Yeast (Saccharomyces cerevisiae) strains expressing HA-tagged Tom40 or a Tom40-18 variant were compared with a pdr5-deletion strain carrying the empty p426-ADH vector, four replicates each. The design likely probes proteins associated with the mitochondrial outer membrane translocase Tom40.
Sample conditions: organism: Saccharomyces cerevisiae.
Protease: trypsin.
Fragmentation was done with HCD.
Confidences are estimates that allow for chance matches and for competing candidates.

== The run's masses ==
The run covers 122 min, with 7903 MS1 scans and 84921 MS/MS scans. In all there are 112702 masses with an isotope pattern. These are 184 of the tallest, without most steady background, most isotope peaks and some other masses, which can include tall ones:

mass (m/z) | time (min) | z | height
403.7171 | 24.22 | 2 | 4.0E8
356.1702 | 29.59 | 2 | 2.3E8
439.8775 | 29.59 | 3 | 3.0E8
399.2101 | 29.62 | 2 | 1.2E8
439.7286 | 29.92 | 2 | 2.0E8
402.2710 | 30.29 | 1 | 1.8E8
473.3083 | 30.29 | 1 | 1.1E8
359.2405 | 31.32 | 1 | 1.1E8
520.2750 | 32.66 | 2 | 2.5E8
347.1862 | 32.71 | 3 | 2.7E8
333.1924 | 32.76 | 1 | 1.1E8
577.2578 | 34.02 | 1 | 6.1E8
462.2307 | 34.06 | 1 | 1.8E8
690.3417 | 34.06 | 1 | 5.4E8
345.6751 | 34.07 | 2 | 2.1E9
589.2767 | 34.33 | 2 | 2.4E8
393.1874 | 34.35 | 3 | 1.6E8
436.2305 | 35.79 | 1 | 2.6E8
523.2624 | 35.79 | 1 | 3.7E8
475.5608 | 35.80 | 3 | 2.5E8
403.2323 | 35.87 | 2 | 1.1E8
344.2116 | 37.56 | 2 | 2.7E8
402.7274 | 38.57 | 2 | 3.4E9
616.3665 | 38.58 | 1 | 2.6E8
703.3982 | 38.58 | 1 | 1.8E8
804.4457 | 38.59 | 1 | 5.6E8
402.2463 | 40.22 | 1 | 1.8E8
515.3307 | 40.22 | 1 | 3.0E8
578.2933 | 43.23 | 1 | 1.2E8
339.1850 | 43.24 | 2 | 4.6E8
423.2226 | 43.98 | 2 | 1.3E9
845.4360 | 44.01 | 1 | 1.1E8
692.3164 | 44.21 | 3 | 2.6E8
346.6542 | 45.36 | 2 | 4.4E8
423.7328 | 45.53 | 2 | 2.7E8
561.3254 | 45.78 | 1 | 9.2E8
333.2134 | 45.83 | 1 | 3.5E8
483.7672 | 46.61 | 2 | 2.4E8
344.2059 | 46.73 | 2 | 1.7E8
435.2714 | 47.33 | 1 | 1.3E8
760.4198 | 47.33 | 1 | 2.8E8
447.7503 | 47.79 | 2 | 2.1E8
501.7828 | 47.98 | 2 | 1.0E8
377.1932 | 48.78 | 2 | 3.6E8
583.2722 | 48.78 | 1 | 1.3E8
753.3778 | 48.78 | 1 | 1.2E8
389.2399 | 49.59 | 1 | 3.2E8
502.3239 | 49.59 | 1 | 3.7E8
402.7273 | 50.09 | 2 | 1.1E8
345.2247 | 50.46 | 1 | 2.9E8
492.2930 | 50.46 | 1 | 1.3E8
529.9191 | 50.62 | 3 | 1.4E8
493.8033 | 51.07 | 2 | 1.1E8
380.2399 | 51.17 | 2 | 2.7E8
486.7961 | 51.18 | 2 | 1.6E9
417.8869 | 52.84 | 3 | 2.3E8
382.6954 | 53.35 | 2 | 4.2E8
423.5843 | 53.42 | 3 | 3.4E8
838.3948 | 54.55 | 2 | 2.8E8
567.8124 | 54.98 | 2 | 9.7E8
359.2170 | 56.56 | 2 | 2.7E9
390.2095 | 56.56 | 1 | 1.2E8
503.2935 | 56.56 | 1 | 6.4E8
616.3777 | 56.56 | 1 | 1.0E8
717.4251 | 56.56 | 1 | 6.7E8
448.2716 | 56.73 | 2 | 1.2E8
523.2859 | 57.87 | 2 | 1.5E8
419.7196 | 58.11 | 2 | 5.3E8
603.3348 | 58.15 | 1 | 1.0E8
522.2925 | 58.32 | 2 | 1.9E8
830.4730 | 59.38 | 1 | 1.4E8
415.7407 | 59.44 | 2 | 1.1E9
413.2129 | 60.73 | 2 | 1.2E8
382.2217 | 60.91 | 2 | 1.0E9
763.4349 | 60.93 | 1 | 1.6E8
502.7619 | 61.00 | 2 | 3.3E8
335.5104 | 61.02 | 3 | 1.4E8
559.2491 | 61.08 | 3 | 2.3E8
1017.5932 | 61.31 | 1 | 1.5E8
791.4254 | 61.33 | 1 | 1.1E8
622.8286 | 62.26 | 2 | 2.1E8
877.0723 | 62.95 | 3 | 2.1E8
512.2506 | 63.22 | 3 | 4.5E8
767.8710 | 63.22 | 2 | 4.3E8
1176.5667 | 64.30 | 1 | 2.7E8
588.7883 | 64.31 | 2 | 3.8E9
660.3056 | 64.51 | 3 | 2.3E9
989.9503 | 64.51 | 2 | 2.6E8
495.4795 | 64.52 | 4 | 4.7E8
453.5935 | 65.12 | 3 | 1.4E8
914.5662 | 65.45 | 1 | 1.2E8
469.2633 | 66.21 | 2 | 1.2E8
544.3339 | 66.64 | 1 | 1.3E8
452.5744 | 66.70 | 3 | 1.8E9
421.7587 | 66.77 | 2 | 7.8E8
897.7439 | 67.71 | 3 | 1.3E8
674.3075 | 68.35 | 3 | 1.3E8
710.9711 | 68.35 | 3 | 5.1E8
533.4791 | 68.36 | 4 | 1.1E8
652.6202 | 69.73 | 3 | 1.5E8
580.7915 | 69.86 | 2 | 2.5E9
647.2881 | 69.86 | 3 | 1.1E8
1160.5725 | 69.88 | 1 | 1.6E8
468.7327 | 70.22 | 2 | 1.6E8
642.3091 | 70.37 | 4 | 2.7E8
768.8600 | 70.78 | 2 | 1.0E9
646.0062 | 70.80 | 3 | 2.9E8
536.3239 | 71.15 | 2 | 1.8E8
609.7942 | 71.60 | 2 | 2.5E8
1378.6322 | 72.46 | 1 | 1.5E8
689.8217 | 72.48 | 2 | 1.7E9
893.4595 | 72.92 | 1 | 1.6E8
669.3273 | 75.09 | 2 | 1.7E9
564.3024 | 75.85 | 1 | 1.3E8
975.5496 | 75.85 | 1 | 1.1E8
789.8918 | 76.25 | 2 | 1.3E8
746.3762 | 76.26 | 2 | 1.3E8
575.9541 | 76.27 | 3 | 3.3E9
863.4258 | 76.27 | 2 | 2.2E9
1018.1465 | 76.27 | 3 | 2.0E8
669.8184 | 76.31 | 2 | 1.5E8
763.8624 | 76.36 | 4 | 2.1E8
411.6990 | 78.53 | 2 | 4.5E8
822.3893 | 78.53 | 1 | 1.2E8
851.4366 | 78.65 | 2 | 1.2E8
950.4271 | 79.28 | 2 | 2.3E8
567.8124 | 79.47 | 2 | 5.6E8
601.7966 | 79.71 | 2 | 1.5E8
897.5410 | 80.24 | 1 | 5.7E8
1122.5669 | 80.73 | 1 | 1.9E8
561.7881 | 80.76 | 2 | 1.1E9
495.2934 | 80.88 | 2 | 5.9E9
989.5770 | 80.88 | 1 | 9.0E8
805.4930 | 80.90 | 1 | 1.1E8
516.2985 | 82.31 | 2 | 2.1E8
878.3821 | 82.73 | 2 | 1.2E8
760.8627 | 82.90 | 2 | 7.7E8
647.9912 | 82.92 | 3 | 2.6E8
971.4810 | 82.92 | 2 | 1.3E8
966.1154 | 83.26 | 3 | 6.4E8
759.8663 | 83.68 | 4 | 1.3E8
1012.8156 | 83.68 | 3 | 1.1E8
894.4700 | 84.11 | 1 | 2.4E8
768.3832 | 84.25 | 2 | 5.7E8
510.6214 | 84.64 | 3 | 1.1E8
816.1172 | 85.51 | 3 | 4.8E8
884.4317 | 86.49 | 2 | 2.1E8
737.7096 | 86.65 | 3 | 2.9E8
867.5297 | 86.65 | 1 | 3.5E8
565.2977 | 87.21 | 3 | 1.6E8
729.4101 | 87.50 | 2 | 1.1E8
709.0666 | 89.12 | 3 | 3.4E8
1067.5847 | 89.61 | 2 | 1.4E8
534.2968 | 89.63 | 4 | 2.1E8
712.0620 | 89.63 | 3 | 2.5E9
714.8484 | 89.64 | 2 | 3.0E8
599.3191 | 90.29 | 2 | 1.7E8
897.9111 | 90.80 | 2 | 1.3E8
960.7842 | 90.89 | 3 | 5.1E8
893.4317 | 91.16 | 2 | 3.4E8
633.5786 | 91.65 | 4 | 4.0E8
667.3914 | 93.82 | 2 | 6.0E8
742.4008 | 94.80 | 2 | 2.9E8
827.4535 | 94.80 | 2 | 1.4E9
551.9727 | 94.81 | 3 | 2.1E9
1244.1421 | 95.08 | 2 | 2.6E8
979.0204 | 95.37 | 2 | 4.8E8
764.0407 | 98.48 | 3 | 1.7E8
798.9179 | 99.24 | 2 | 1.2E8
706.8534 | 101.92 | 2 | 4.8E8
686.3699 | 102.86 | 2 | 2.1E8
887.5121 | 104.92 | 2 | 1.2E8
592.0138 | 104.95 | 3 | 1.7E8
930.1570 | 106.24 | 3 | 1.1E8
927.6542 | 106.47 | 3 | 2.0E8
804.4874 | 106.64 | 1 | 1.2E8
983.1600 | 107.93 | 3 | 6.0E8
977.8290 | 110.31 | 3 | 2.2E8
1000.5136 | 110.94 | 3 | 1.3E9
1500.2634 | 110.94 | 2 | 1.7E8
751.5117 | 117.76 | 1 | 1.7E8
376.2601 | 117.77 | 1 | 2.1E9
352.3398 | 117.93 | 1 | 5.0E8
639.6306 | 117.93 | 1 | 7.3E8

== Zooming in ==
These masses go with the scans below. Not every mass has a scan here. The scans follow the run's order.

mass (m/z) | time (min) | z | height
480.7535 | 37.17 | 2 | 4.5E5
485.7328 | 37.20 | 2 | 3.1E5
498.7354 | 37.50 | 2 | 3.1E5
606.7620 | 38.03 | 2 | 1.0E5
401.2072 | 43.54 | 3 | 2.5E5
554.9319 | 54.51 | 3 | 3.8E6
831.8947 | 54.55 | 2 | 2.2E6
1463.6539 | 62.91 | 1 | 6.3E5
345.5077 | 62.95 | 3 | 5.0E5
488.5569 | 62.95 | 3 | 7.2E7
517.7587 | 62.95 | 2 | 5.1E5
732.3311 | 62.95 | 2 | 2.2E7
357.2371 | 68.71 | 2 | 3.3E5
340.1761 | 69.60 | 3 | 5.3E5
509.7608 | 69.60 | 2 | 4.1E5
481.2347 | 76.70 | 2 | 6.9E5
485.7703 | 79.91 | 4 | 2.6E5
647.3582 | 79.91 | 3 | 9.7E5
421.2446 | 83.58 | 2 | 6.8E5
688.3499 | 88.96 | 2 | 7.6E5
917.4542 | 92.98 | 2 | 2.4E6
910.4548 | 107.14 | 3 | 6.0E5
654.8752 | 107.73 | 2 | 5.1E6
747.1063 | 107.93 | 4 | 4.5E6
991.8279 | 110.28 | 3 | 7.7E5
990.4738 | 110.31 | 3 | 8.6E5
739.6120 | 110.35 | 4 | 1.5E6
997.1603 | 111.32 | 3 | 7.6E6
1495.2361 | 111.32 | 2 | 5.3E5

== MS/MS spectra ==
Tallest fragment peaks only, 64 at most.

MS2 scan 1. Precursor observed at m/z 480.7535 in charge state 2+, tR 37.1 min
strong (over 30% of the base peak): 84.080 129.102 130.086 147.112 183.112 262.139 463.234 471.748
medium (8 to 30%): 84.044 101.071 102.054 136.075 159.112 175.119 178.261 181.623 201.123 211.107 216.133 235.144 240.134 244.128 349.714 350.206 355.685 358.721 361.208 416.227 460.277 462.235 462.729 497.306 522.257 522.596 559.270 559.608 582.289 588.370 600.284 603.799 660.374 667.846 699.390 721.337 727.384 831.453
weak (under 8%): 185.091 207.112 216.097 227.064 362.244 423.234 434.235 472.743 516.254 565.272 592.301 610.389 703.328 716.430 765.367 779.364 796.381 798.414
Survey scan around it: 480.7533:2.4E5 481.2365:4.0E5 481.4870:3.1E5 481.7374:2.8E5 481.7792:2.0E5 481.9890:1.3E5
Peptide: EDQKVVDK, almost certain, 99%
Assignments:
y1-H2O	129.102
parent-H2O(2+)	471.748
y1	147.112
K-NH3 immonium	84.080
y2	262.139
y1-NH3	130.086
y6-NH3(2+)	350.206
a1	102.054
y3	361.208
b5-H2O	582.289
y4	460.277
E-H2O immonium	84.044
y6-H2O(2+)	349.714
y6(2+)	358.721
y7(2+)	416.227
Q immonium	101.071
y2-H2O	244.128
y5	588.370
y7	831.453
b7-H2O	796.381
b2-H2O	227.064
y6	716.430

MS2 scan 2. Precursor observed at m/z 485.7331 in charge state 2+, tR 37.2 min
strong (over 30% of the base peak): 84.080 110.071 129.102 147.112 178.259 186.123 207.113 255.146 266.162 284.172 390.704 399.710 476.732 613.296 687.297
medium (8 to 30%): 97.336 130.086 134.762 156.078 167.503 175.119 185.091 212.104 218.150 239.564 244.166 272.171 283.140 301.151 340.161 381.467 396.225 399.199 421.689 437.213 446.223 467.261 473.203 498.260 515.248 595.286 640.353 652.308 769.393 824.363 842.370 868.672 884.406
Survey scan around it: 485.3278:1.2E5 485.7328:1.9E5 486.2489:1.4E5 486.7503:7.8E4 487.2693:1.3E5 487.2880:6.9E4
Peptide: GDGKDVDHK, almost certain, 99%
Assignments:
y1-H2O	129.102
y2	284.172
y7(2+)	399.710
y1	147.112
parent-H2O(2+)	476.732
b7	687.297
y2-H2O	266.162
y5	613.296
int GK	186.123
y7-H2O(2+)	390.704
K-NH3 immonium	84.080
H immonium	110.071
y1-NH3	130.086
y5-H2O	595.286
int DGK	301.151
b8	824.363
b4-H2O	340.161
y4	498.260
y3	399.199
b5	473.203

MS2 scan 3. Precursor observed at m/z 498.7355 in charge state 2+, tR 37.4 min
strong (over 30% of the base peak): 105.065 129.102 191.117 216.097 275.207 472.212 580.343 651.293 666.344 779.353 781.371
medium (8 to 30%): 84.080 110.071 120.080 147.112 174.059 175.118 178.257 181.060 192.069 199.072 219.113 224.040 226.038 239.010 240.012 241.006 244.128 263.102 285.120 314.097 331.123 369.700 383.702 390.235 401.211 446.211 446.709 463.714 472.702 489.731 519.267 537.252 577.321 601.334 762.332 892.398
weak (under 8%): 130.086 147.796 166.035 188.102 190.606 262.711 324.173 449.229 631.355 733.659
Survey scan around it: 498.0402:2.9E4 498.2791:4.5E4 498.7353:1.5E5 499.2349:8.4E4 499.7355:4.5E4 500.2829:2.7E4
Peptide: SQDFEDKK, almost certain, 99%
Assignments:
y6	781.371
y1-H2O	129.102
b2	216.097
y2	275.207
y5	666.344
y7-NH3(2+)	446.709
b3	331.123
parent-H2O(2+)	489.731
y1	147.112
F immonium	120.080
b2-NH3	199.072
y3	390.235
y7-H2O(2+)	446.211
y7-NH3	892.398
K-NH3 immonium	84.080
b3-NH3	314.097
y1-NH3	130.086
a2	188.102

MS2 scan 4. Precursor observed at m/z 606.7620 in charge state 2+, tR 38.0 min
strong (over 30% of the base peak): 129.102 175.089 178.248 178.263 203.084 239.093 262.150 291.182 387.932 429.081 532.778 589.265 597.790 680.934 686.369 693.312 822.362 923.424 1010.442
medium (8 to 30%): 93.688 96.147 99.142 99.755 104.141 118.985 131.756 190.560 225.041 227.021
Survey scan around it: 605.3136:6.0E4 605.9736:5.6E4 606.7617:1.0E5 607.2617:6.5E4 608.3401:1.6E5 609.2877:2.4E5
Peptide: MASTEGTTGDSR, highly likely, 90%
Assignments:
y10	1010.442
y7	693.312
y2	262.150
y8	822.362
y9	923.424
b2	203.084
a2	175.089

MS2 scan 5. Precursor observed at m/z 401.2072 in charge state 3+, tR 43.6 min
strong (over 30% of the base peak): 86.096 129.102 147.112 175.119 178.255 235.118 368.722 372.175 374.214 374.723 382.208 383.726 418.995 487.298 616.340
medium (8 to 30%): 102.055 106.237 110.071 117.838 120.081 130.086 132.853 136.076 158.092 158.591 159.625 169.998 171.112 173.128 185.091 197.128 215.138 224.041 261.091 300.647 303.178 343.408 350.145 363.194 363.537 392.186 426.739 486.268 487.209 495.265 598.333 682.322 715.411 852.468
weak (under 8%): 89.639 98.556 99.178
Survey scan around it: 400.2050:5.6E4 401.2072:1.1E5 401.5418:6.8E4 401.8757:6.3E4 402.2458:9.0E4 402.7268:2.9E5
Peptide: DPHHVEIAQR, almost certain, 99%
Assignments:
y3	374.214
y1	175.119
y4	487.298
y5	616.340
L/I immonium	86.096
int PH	235.118
int PHH	372.175
y6	715.411
H immonium	110.071
y1-NH3	158.092
y8(2+)	495.265
b4	487.209
y7	852.468
y5-H2O	598.333
y7(2+)	426.739
y2	303.178
E immonium	102.055
a2	185.091
b3	350.145

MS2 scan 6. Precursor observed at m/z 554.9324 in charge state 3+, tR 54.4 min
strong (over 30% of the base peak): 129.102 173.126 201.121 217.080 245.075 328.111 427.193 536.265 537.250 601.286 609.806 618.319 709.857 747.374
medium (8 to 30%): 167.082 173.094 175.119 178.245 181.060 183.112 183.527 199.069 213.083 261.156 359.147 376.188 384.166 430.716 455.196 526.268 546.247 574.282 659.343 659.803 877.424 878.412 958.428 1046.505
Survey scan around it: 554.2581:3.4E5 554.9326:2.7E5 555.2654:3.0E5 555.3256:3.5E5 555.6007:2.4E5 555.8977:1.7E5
Peptide: DETVATADIKNEDKN, almost certain, 99%
Assignments:
y11(2+)	609.806
a2	217.080
b2	245.075
int TV-CO	173.126
y6	747.374
y13(2+)	709.857
int TV	201.121
y11-NH3(2+)	601.286
b3-H2O	328.111
y10(2+)	574.282
y12(2+)	659.343
y2	261.156
y9	1046.505
y3	376.188
int TV-H2O	183.112

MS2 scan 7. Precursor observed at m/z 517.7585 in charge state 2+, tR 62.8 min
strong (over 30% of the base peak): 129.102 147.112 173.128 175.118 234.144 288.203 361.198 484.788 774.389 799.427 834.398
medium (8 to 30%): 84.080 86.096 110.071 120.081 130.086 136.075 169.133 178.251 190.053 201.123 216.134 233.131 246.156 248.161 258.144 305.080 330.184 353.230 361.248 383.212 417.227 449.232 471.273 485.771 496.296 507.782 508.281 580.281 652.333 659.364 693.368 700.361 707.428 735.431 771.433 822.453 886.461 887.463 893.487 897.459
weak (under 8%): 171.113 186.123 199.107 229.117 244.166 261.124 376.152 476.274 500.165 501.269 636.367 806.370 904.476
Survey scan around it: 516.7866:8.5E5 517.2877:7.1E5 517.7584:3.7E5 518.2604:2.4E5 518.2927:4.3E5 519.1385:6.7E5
Peptide: M(ox)IDYLHAR, almost certain, 99%
Assignments:
y6	774.389
y1	175.118
a2	233.131
Y immonium	136.075
L/I immonium	86.096
y5	659.364
y7	887.463
y3	383.212
H immonium	110.071
y5(2+)	330.184
y2	246.156
y4	496.296
b3	376.152
b2	261.124

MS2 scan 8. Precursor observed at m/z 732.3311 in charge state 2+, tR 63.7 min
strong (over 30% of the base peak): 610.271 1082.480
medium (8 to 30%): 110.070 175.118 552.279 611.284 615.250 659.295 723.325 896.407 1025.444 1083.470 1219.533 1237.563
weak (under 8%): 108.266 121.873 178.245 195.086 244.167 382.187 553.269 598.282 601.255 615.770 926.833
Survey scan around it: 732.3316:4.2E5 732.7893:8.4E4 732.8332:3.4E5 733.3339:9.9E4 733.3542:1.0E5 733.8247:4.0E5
Peptide: FPHGESAADVYDR, almost certain, 99%
Assignments:
y11(2+)	610.271
y10	1082.480
y4	552.279
y1	175.118
y8	896.407
parent-H2O(2+)	723.325
H immonium	110.070
y11	1219.533
y9	1025.444
int HG	195.086
b3	382.187
y11-H2O(2+)	601.255

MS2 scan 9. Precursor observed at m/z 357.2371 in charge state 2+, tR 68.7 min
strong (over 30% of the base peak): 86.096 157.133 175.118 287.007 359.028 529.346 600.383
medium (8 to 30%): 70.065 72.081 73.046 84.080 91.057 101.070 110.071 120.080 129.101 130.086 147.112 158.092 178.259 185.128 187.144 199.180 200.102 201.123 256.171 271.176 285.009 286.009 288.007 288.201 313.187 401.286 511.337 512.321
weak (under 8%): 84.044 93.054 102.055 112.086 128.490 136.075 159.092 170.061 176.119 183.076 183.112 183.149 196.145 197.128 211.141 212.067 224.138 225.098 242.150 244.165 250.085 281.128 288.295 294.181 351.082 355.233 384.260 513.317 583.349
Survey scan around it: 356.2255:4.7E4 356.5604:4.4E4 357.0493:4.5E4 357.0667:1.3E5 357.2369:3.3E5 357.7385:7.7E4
Peptide: IAGALLR, about even, 50% / LAGALLR, about even, 50%
The sequence fits with Ile and with Leu.
Assignments (top candidate):
L/I immonium	86.096
y6	600.383
y5	529.346
y1	175.118
a2	157.133
y3	401.286
b2	185.128
y5-NH3	512.321
y2	288.201
y2-NH3	271.176
b4	313.187
int AGA	200.102
y1-NH3	158.092
y3-NH3	384.260
R-NH3 immonium	112.086
b3-H2O	224.138
y1 isotope	176.119
int GALL	355.233
b3	242.150
y6-NH3	583.349

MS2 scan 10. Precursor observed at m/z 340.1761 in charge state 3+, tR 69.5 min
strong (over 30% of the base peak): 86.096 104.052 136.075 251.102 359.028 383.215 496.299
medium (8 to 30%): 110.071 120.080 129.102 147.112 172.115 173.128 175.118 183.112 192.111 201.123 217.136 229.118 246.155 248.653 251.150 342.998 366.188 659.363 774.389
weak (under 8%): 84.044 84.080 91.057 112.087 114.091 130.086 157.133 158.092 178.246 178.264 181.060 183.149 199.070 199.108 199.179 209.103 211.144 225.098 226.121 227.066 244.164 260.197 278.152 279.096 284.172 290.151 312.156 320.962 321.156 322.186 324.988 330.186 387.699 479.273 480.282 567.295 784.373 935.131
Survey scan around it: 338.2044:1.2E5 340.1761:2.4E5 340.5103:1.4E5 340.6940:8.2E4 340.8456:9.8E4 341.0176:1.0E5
Compared with scan 7, this peptide measures about 16.00 Da lighter. Recurring here: scan 7's y1, y2, y3, y4, y5, y5(2+) and y6.
Peptide: MIDYLHAR, almost certain, 99%
Assignments:
L/I immonium	86.096
y3	383.215
Y immonium	136.075
y4	496.299
int DY-CO	251.102
M immonium	104.052
a2	217.136
y6	774.389
y1	175.118
y2	246.155
y3(2+)	192.111
y5	659.363
H immonium	110.071
int ID-CO	201.123
y3-NH3	366.188
int LH	251.150
y4(2+)	248.653
int ID	229.118
int LHA	322.186
int DY	279.096
int HA	209.103
y5(2+)	330.186
y1-NH3	158.092
y6(2+)	387.699
R-NH3 immonium	112.087
y4-NH3	479.273

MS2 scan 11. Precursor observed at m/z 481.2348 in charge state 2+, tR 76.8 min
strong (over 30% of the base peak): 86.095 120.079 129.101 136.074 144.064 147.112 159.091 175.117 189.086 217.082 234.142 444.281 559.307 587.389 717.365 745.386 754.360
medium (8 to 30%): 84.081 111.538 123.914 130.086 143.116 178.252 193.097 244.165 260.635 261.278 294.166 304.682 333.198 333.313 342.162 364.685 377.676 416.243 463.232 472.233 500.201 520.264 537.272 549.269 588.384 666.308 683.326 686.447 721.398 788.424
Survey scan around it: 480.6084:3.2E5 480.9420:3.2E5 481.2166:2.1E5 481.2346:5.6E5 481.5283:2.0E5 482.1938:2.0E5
Peptide: DTWDPISK, almost certain, 98%
Assignments:
y4	444.281
a2	189.086
y6	745.386
L/I immonium	86.095
y5	559.307
y2	234.142
W immonium	159.091
y1	147.112
b2	217.082
y1-H2O	129.101
y6-NH3(2+)	364.685
parent-H2O(2+)	472.233
K-NH3 immonium	84.081
y1-NH3	130.086

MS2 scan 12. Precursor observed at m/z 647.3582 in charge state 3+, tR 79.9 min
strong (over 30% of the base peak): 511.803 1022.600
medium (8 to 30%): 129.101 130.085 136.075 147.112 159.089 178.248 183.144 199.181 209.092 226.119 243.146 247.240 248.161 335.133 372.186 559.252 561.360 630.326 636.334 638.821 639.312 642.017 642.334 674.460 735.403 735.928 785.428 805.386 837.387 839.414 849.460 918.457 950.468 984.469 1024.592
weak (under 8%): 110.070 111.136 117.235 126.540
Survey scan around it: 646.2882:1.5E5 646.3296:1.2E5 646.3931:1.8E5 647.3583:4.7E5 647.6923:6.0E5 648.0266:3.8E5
Peptide: NKEVNGYIPNHLISLTK, almost certain, 99%
Assignments:
y9	1022.600
y9(2+)	511.803
y1-H2O	129.101
Y immonium	136.075
b7	805.386
y1	147.112
b2	243.146
y2	248.161
b2-NH3	226.119
b8	918.457
y15(2+)	849.460
b3	372.186
y5	561.360
y13(2+)	735.403
int NGY	335.133
y1-NH3	130.085
H immonium	110.070

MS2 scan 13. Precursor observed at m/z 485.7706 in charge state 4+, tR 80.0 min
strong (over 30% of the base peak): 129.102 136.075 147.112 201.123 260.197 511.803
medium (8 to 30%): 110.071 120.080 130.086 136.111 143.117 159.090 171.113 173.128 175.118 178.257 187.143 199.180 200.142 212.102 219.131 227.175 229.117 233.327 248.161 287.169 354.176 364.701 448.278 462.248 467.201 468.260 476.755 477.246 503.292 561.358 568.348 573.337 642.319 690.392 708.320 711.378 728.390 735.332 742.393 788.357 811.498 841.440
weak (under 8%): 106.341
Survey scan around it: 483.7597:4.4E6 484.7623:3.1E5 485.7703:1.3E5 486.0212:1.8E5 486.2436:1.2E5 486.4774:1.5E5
Same neutral mass as scan 12, at another charge and at about the same time. The peaks in common include scan 12's y1, y2, y5 and y9(2+).
Peptide: NKEVNGYIPNHLISLTK, almost certain, 99%
Assignments:
y9(2+)	511.803
Y immonium	136.075
y1-H2O	129.102
y1	147.112
y4	448.278
b6	642.319
y9-NH3(2+)	503.292
H immonium	110.071
y7	811.498
y10(2+)	568.348
b7-NH3	788.357
y5	561.358
y1-NH3	130.086
y2	248.161
int IPNH	462.248
b3-H2O	354.176

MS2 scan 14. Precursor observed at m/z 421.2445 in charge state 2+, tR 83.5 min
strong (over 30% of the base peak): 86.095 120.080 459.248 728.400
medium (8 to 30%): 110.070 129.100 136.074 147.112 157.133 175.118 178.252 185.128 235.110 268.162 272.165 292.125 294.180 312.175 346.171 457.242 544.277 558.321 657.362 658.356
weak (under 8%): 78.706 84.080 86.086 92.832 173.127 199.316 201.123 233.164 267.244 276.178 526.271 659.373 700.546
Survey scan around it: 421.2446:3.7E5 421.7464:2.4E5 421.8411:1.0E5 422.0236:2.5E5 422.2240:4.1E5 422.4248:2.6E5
Peptide: IALSYFK, almost certain, 99%
Assignments:
L/I immonium	86.095
F immonium	120.080
y6	728.400
a2	157.133
y2	294.180
y5	657.362
b2	185.128
y4	544.277
y1-H2O	129.100
Y immonium	136.074
y1	147.112
y3	457.242
K-NH3 immonium	84.080
y4-H2O	526.271
int LS	201.123
int LS-CO	173.127

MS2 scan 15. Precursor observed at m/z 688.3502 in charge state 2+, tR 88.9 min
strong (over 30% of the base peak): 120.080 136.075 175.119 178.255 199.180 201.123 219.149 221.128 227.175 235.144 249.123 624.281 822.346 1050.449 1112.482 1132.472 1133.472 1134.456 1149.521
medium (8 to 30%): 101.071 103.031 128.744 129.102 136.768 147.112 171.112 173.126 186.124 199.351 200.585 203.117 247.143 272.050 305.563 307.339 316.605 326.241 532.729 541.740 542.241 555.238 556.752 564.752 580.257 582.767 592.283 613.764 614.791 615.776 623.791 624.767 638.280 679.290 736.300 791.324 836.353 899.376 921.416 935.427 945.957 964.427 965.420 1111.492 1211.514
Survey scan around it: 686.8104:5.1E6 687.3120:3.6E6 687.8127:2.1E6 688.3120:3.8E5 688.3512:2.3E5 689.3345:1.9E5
Peptide: LLVEVC[+71.0371]GEEWK, highly likely, 90%
Assignments:
b2	227.175
y8	1050.449
a2	199.180
y6	822.346
y9	1149.521
y7	921.416
y1-H2O	129.102
y1	147.112
b3	326.241

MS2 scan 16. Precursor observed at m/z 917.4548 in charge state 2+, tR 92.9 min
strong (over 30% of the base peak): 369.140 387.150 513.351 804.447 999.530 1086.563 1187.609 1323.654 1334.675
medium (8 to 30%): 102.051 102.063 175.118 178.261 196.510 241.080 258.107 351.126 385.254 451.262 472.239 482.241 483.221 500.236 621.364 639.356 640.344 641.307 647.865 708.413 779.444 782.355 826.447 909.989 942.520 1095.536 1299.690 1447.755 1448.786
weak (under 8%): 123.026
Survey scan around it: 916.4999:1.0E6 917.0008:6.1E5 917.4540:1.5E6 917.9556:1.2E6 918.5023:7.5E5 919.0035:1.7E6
Peptide: EEQIFTSGYASAVYIR, almost certain, 99%
Assignments:
y12	1334.675
y11	1187.609
b3-H2O	369.140
y10	1086.563
b3	387.150
y9	999.530
y1	175.118
y13	1447.755
y7	779.444
b2-H2O	241.080
y3	451.262
b4	500.236
y8	942.520
int EQ	258.107
y5	621.364
y6	708.413
a4	472.239

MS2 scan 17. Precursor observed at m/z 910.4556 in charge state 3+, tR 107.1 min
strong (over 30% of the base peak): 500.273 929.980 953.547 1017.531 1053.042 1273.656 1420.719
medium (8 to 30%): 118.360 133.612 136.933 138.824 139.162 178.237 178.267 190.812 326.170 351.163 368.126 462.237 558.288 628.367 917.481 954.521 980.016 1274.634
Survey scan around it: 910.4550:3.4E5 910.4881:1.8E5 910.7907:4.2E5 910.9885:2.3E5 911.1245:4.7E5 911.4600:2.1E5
Peptide: SAGYM(ox)VFVPDILFGDAISSDKPIDR, highly likely, 90%
Assignments:
y17(2+)	929.980
y13	1420.719
y12	1273.656
y19(2+)	1053.042
y4	500.273
y8	917.481
y5	628.367
int PDI	326.170
int GYM(ox)	368.126

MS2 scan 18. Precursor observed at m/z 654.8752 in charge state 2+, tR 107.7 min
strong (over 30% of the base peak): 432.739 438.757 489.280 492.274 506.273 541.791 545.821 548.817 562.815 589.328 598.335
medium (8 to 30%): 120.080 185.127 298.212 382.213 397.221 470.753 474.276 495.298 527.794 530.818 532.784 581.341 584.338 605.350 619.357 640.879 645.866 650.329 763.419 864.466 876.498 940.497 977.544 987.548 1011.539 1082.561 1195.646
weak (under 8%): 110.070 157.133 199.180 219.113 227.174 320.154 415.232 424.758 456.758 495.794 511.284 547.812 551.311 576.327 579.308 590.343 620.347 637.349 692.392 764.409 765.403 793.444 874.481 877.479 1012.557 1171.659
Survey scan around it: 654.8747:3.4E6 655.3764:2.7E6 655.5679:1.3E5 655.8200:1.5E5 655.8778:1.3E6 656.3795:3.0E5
Peptide: LIAYQREFLR, highly likely, 95%
Assignments:
y7(2+)	506.273
y9(2+)	598.335
y8(2+)	541.791
b5	589.328
F immonium	120.080
parent-H2O(2+)	645.866
y7	1011.539
b3	298.212
y8	1082.561
y8-H2O(2+)	532.784
y9	1195.646
b2	227.174
a2	199.180
b8(2+)	511.284
b7	874.481

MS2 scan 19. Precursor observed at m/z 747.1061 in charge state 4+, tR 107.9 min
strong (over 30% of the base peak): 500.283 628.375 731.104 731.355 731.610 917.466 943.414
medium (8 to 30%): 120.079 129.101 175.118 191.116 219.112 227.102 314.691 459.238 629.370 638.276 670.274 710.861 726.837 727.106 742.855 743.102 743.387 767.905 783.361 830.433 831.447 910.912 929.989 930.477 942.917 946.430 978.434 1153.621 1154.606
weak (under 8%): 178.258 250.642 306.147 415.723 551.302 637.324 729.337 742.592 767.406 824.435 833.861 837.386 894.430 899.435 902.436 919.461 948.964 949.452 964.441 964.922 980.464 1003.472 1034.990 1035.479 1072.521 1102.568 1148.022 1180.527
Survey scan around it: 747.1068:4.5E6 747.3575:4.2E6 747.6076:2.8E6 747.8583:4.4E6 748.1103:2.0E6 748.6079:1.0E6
Peptide: FASAGYM(ox)VFVPDILFGDAISSDKPIDR with a calcium ion in place of two protons (+37.947 Da) (unlocalised), about even, 40%
Assignments:
parent-CH4SO(4+) 2nd isotope	731.610
parent-CH4SO(4+) isotope	731.355
y4	500.283
y8	917.466
parent-CH4SO(4+)	731.104
y5	628.375
y1	175.118
F immonium	120.079
y8(2+)	459.238
a2	191.116
y7	830.433
b2	219.112
y5(2+)	314.691
y13(2+)	710.861
parent-NH3(4+)	742.855
parent-NH3(4+) isotope	743.102
y14(2+) isotope	767.905
y10(2+)	551.302
y14(2+)	767.406
y4(2+)	250.642
y7(2+)	415.723
b3	306.147
parent-H2O(4+)	742.592
y12(2+)	637.324
y17(2+)	948.964

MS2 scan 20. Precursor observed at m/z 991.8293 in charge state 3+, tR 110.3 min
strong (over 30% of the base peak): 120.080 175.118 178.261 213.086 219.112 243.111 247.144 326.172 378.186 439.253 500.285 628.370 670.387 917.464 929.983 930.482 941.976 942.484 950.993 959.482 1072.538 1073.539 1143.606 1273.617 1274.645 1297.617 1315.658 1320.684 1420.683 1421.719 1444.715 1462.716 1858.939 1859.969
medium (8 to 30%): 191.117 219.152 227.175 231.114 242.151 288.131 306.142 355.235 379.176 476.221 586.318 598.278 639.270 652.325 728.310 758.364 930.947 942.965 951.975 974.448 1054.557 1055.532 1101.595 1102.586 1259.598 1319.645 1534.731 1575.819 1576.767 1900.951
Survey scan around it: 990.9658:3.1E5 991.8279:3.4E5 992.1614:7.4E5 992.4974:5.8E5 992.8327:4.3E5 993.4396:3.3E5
Peptide: FASAGYMVFVPDILFGDAISSDK(ac)PIDR, highly likely, 85%
Assignments:
y4	500.285
int PDI	326.172
y8	959.482
y5	670.387
y1	175.118
int PD	213.086
y12	1315.658
F immonium	120.080
y17-NH3(2+)	942.484
y13	1462.716
y10	1143.606
y17-H2O(2+)	941.976
int MVF	378.186
y12-H2O	1297.617
y17(2+)	950.993
b2	219.112
int VF	247.144
y13-H2O	1444.715
y17	1900.951
b3-H2O	288.131
y9-H2O	1054.557
a2	191.117
b7	728.310
int IL	227.175
y9-NH3	1055.532
b9	974.448
y14	1575.819
int VF-CO	219.152
b3	306.142

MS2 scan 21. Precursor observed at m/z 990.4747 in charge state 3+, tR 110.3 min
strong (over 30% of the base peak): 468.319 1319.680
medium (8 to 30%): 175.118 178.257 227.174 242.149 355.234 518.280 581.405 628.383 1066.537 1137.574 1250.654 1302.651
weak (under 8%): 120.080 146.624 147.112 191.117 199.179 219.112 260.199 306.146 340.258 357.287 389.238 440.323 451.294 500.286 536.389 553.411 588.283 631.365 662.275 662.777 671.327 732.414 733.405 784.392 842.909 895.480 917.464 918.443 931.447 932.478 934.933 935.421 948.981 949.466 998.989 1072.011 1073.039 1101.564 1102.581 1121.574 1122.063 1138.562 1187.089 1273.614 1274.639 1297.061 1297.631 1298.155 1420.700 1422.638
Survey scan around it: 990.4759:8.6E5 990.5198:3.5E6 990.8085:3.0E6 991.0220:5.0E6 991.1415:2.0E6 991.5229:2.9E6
Peptide: FASAGYMVFVPDILFGDAISSDKPIDR with a calcium ion in place of two protons (+37.947 Da) (unlocalised), about even, 40%
Assignments:
y5	628.383
y1	175.118
y8	917.464
y19(2+)	1072.011
y4	500.286
y12	1273.614
b2	219.112
y21(2+)	1187.089
b3	306.146
y13	1420.700
F immonium	120.080
a2	191.117
y20(2+)	1121.574

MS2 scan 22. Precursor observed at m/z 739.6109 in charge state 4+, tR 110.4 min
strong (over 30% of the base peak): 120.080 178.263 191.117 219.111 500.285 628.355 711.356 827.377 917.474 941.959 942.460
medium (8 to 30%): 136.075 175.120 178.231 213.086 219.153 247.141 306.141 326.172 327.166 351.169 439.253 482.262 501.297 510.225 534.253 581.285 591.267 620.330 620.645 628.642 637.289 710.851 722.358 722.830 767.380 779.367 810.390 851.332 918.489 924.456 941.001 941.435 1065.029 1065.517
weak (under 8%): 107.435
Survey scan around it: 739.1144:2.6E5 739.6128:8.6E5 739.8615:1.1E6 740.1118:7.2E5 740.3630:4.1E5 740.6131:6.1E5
Peptide: FASAGYMVFVPDILFGDAISSDKPIDR with an aluminium ion in place of three protons (+23.958 Da) (unlocalised), about even, 40%
Assignments:
F immonium	120.080
y4	500.285
y17(2+) isotope	942.460
a2	191.117
y8	917.474
y17(2+)	941.959
b2	219.111
b8	827.377
y19(2+)	1065.029
int PD	213.086
int PDI	326.172
y1	175.120
y14(2+)	779.367
Y immonium	136.075
int PDIL	439.253
y13(2+)	722.830
b3	306.141

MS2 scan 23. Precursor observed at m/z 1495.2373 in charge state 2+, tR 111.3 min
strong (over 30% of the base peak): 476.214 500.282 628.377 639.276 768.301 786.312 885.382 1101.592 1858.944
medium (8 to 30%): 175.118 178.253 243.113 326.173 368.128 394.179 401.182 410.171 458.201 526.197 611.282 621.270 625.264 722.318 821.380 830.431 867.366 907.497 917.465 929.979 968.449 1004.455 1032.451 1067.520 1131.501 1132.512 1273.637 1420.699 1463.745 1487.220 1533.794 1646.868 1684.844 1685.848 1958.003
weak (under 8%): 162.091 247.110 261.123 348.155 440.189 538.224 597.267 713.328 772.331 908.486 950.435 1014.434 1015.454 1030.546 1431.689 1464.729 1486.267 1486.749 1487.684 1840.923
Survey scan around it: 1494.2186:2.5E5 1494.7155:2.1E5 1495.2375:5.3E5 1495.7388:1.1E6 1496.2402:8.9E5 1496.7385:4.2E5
Against scan 17, this peptide measures about 260.12 Da heavier. Shared peaks include scan 17's y4, y5, y8, y12, y13 and y17(2+).
Peptide: (ac)-FASAGYM(ox)VFVPDILFGDAISSDKPIDR, highly likely, 90%
Assignments:
y17	1858.944
y5	628.377
b8	885.382
b7	786.312
b6	639.276
y4	500.282
y10	1101.592
b5	476.214
b7-H2O	768.301
y8	917.465
b9	1032.451
y13	1420.699
y12	1273.637
y15	1646.868
y14	1533.794
b2-H2O	243.113
y18	1958.003
b8-H2O	867.366
y1	175.118
y17(2+)	929.979
b5-H2O	458.201
b8-CH4SO	821.380
a6	611.282
b6-H2O	621.270
b9-CH4SO	968.449
a9	1004.455
b4-H2O	401.182
int GYM(ox)	368.128
int YM(ox)V	410.171
b10 isotope	1132.512
b10-CH4SO	1067.520
y7	830.431
int M(ox)VF	394.179
int PDI	326.173
b10	1131.501
b3	348.155
b2	261.123
y17-H2O	1840.923
b9-H2O	1014.434
int M(ox)V	247.110
y9	1030.546
a1	162.091

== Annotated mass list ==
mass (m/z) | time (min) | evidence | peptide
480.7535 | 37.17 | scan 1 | EDQKVVDK
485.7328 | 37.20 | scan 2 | GDGKDVDHK
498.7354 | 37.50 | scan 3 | SQDFEDKK
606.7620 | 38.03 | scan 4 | MASTEGTTGDSR
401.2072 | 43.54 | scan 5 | DPHHVEIAQR
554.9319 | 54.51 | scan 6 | DETVATADIKNEDKN
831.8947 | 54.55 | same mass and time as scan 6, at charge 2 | DETVATADIKNEDKN
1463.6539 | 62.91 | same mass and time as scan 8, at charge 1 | FPHGESAADVYDR
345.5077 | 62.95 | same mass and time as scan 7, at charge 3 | M(ox)IDYLHAR
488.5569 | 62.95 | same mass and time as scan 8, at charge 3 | FPHGESAADVYDR
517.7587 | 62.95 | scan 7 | M(ox)IDYLHAR
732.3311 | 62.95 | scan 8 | FPHGESAADVYDR
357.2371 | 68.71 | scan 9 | IAGALLR (I or L uncertain)
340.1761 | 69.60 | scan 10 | MIDYLHAR
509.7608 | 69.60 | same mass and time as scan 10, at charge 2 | MIDYLHAR
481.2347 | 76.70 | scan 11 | DTWDPISK
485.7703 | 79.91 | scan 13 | NKEVNGYIPNHLISLTK
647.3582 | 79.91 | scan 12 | NKEVNGYIPNHLISLTK
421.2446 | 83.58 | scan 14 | IALSYFK
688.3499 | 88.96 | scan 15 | LLVEVC[+71.0371]GEEWK
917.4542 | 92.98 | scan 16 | EEQIFTSGYASAVYIR
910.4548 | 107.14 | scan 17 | SAGYM(ox)VFVPDILFGDAISSDKPIDR
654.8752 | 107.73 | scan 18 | LIAYQREFLR
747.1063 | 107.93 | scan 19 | FASAGYM(ox)VFVPDILFGDAISSDKPIDR and a calcium ion in place of two protons (+37.947 Da), position not fixed by the fragments (only a guess)
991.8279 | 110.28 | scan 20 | FASAGYMVFVPDILFGDAISSDK(ac)PIDR
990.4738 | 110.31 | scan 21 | FASAGYMVFVPDILFGDAISSDKPIDR with a calcium ion in place of two protons (+37.947 Da); the site is not settled (only a guess)
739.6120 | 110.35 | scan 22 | FASAGYMVFVPDILFGDAISSDKPIDR + an aluminium ion in place of three protons (+23.958 Da) (site open) (only a guess)
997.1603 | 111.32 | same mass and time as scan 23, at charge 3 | (ac)-FASAGYM(ox)VFVPDILFGDAISSDKPIDR
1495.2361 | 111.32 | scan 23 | (ac)-FASAGYM(ox)VFVPDILFGDAISSDKPIDR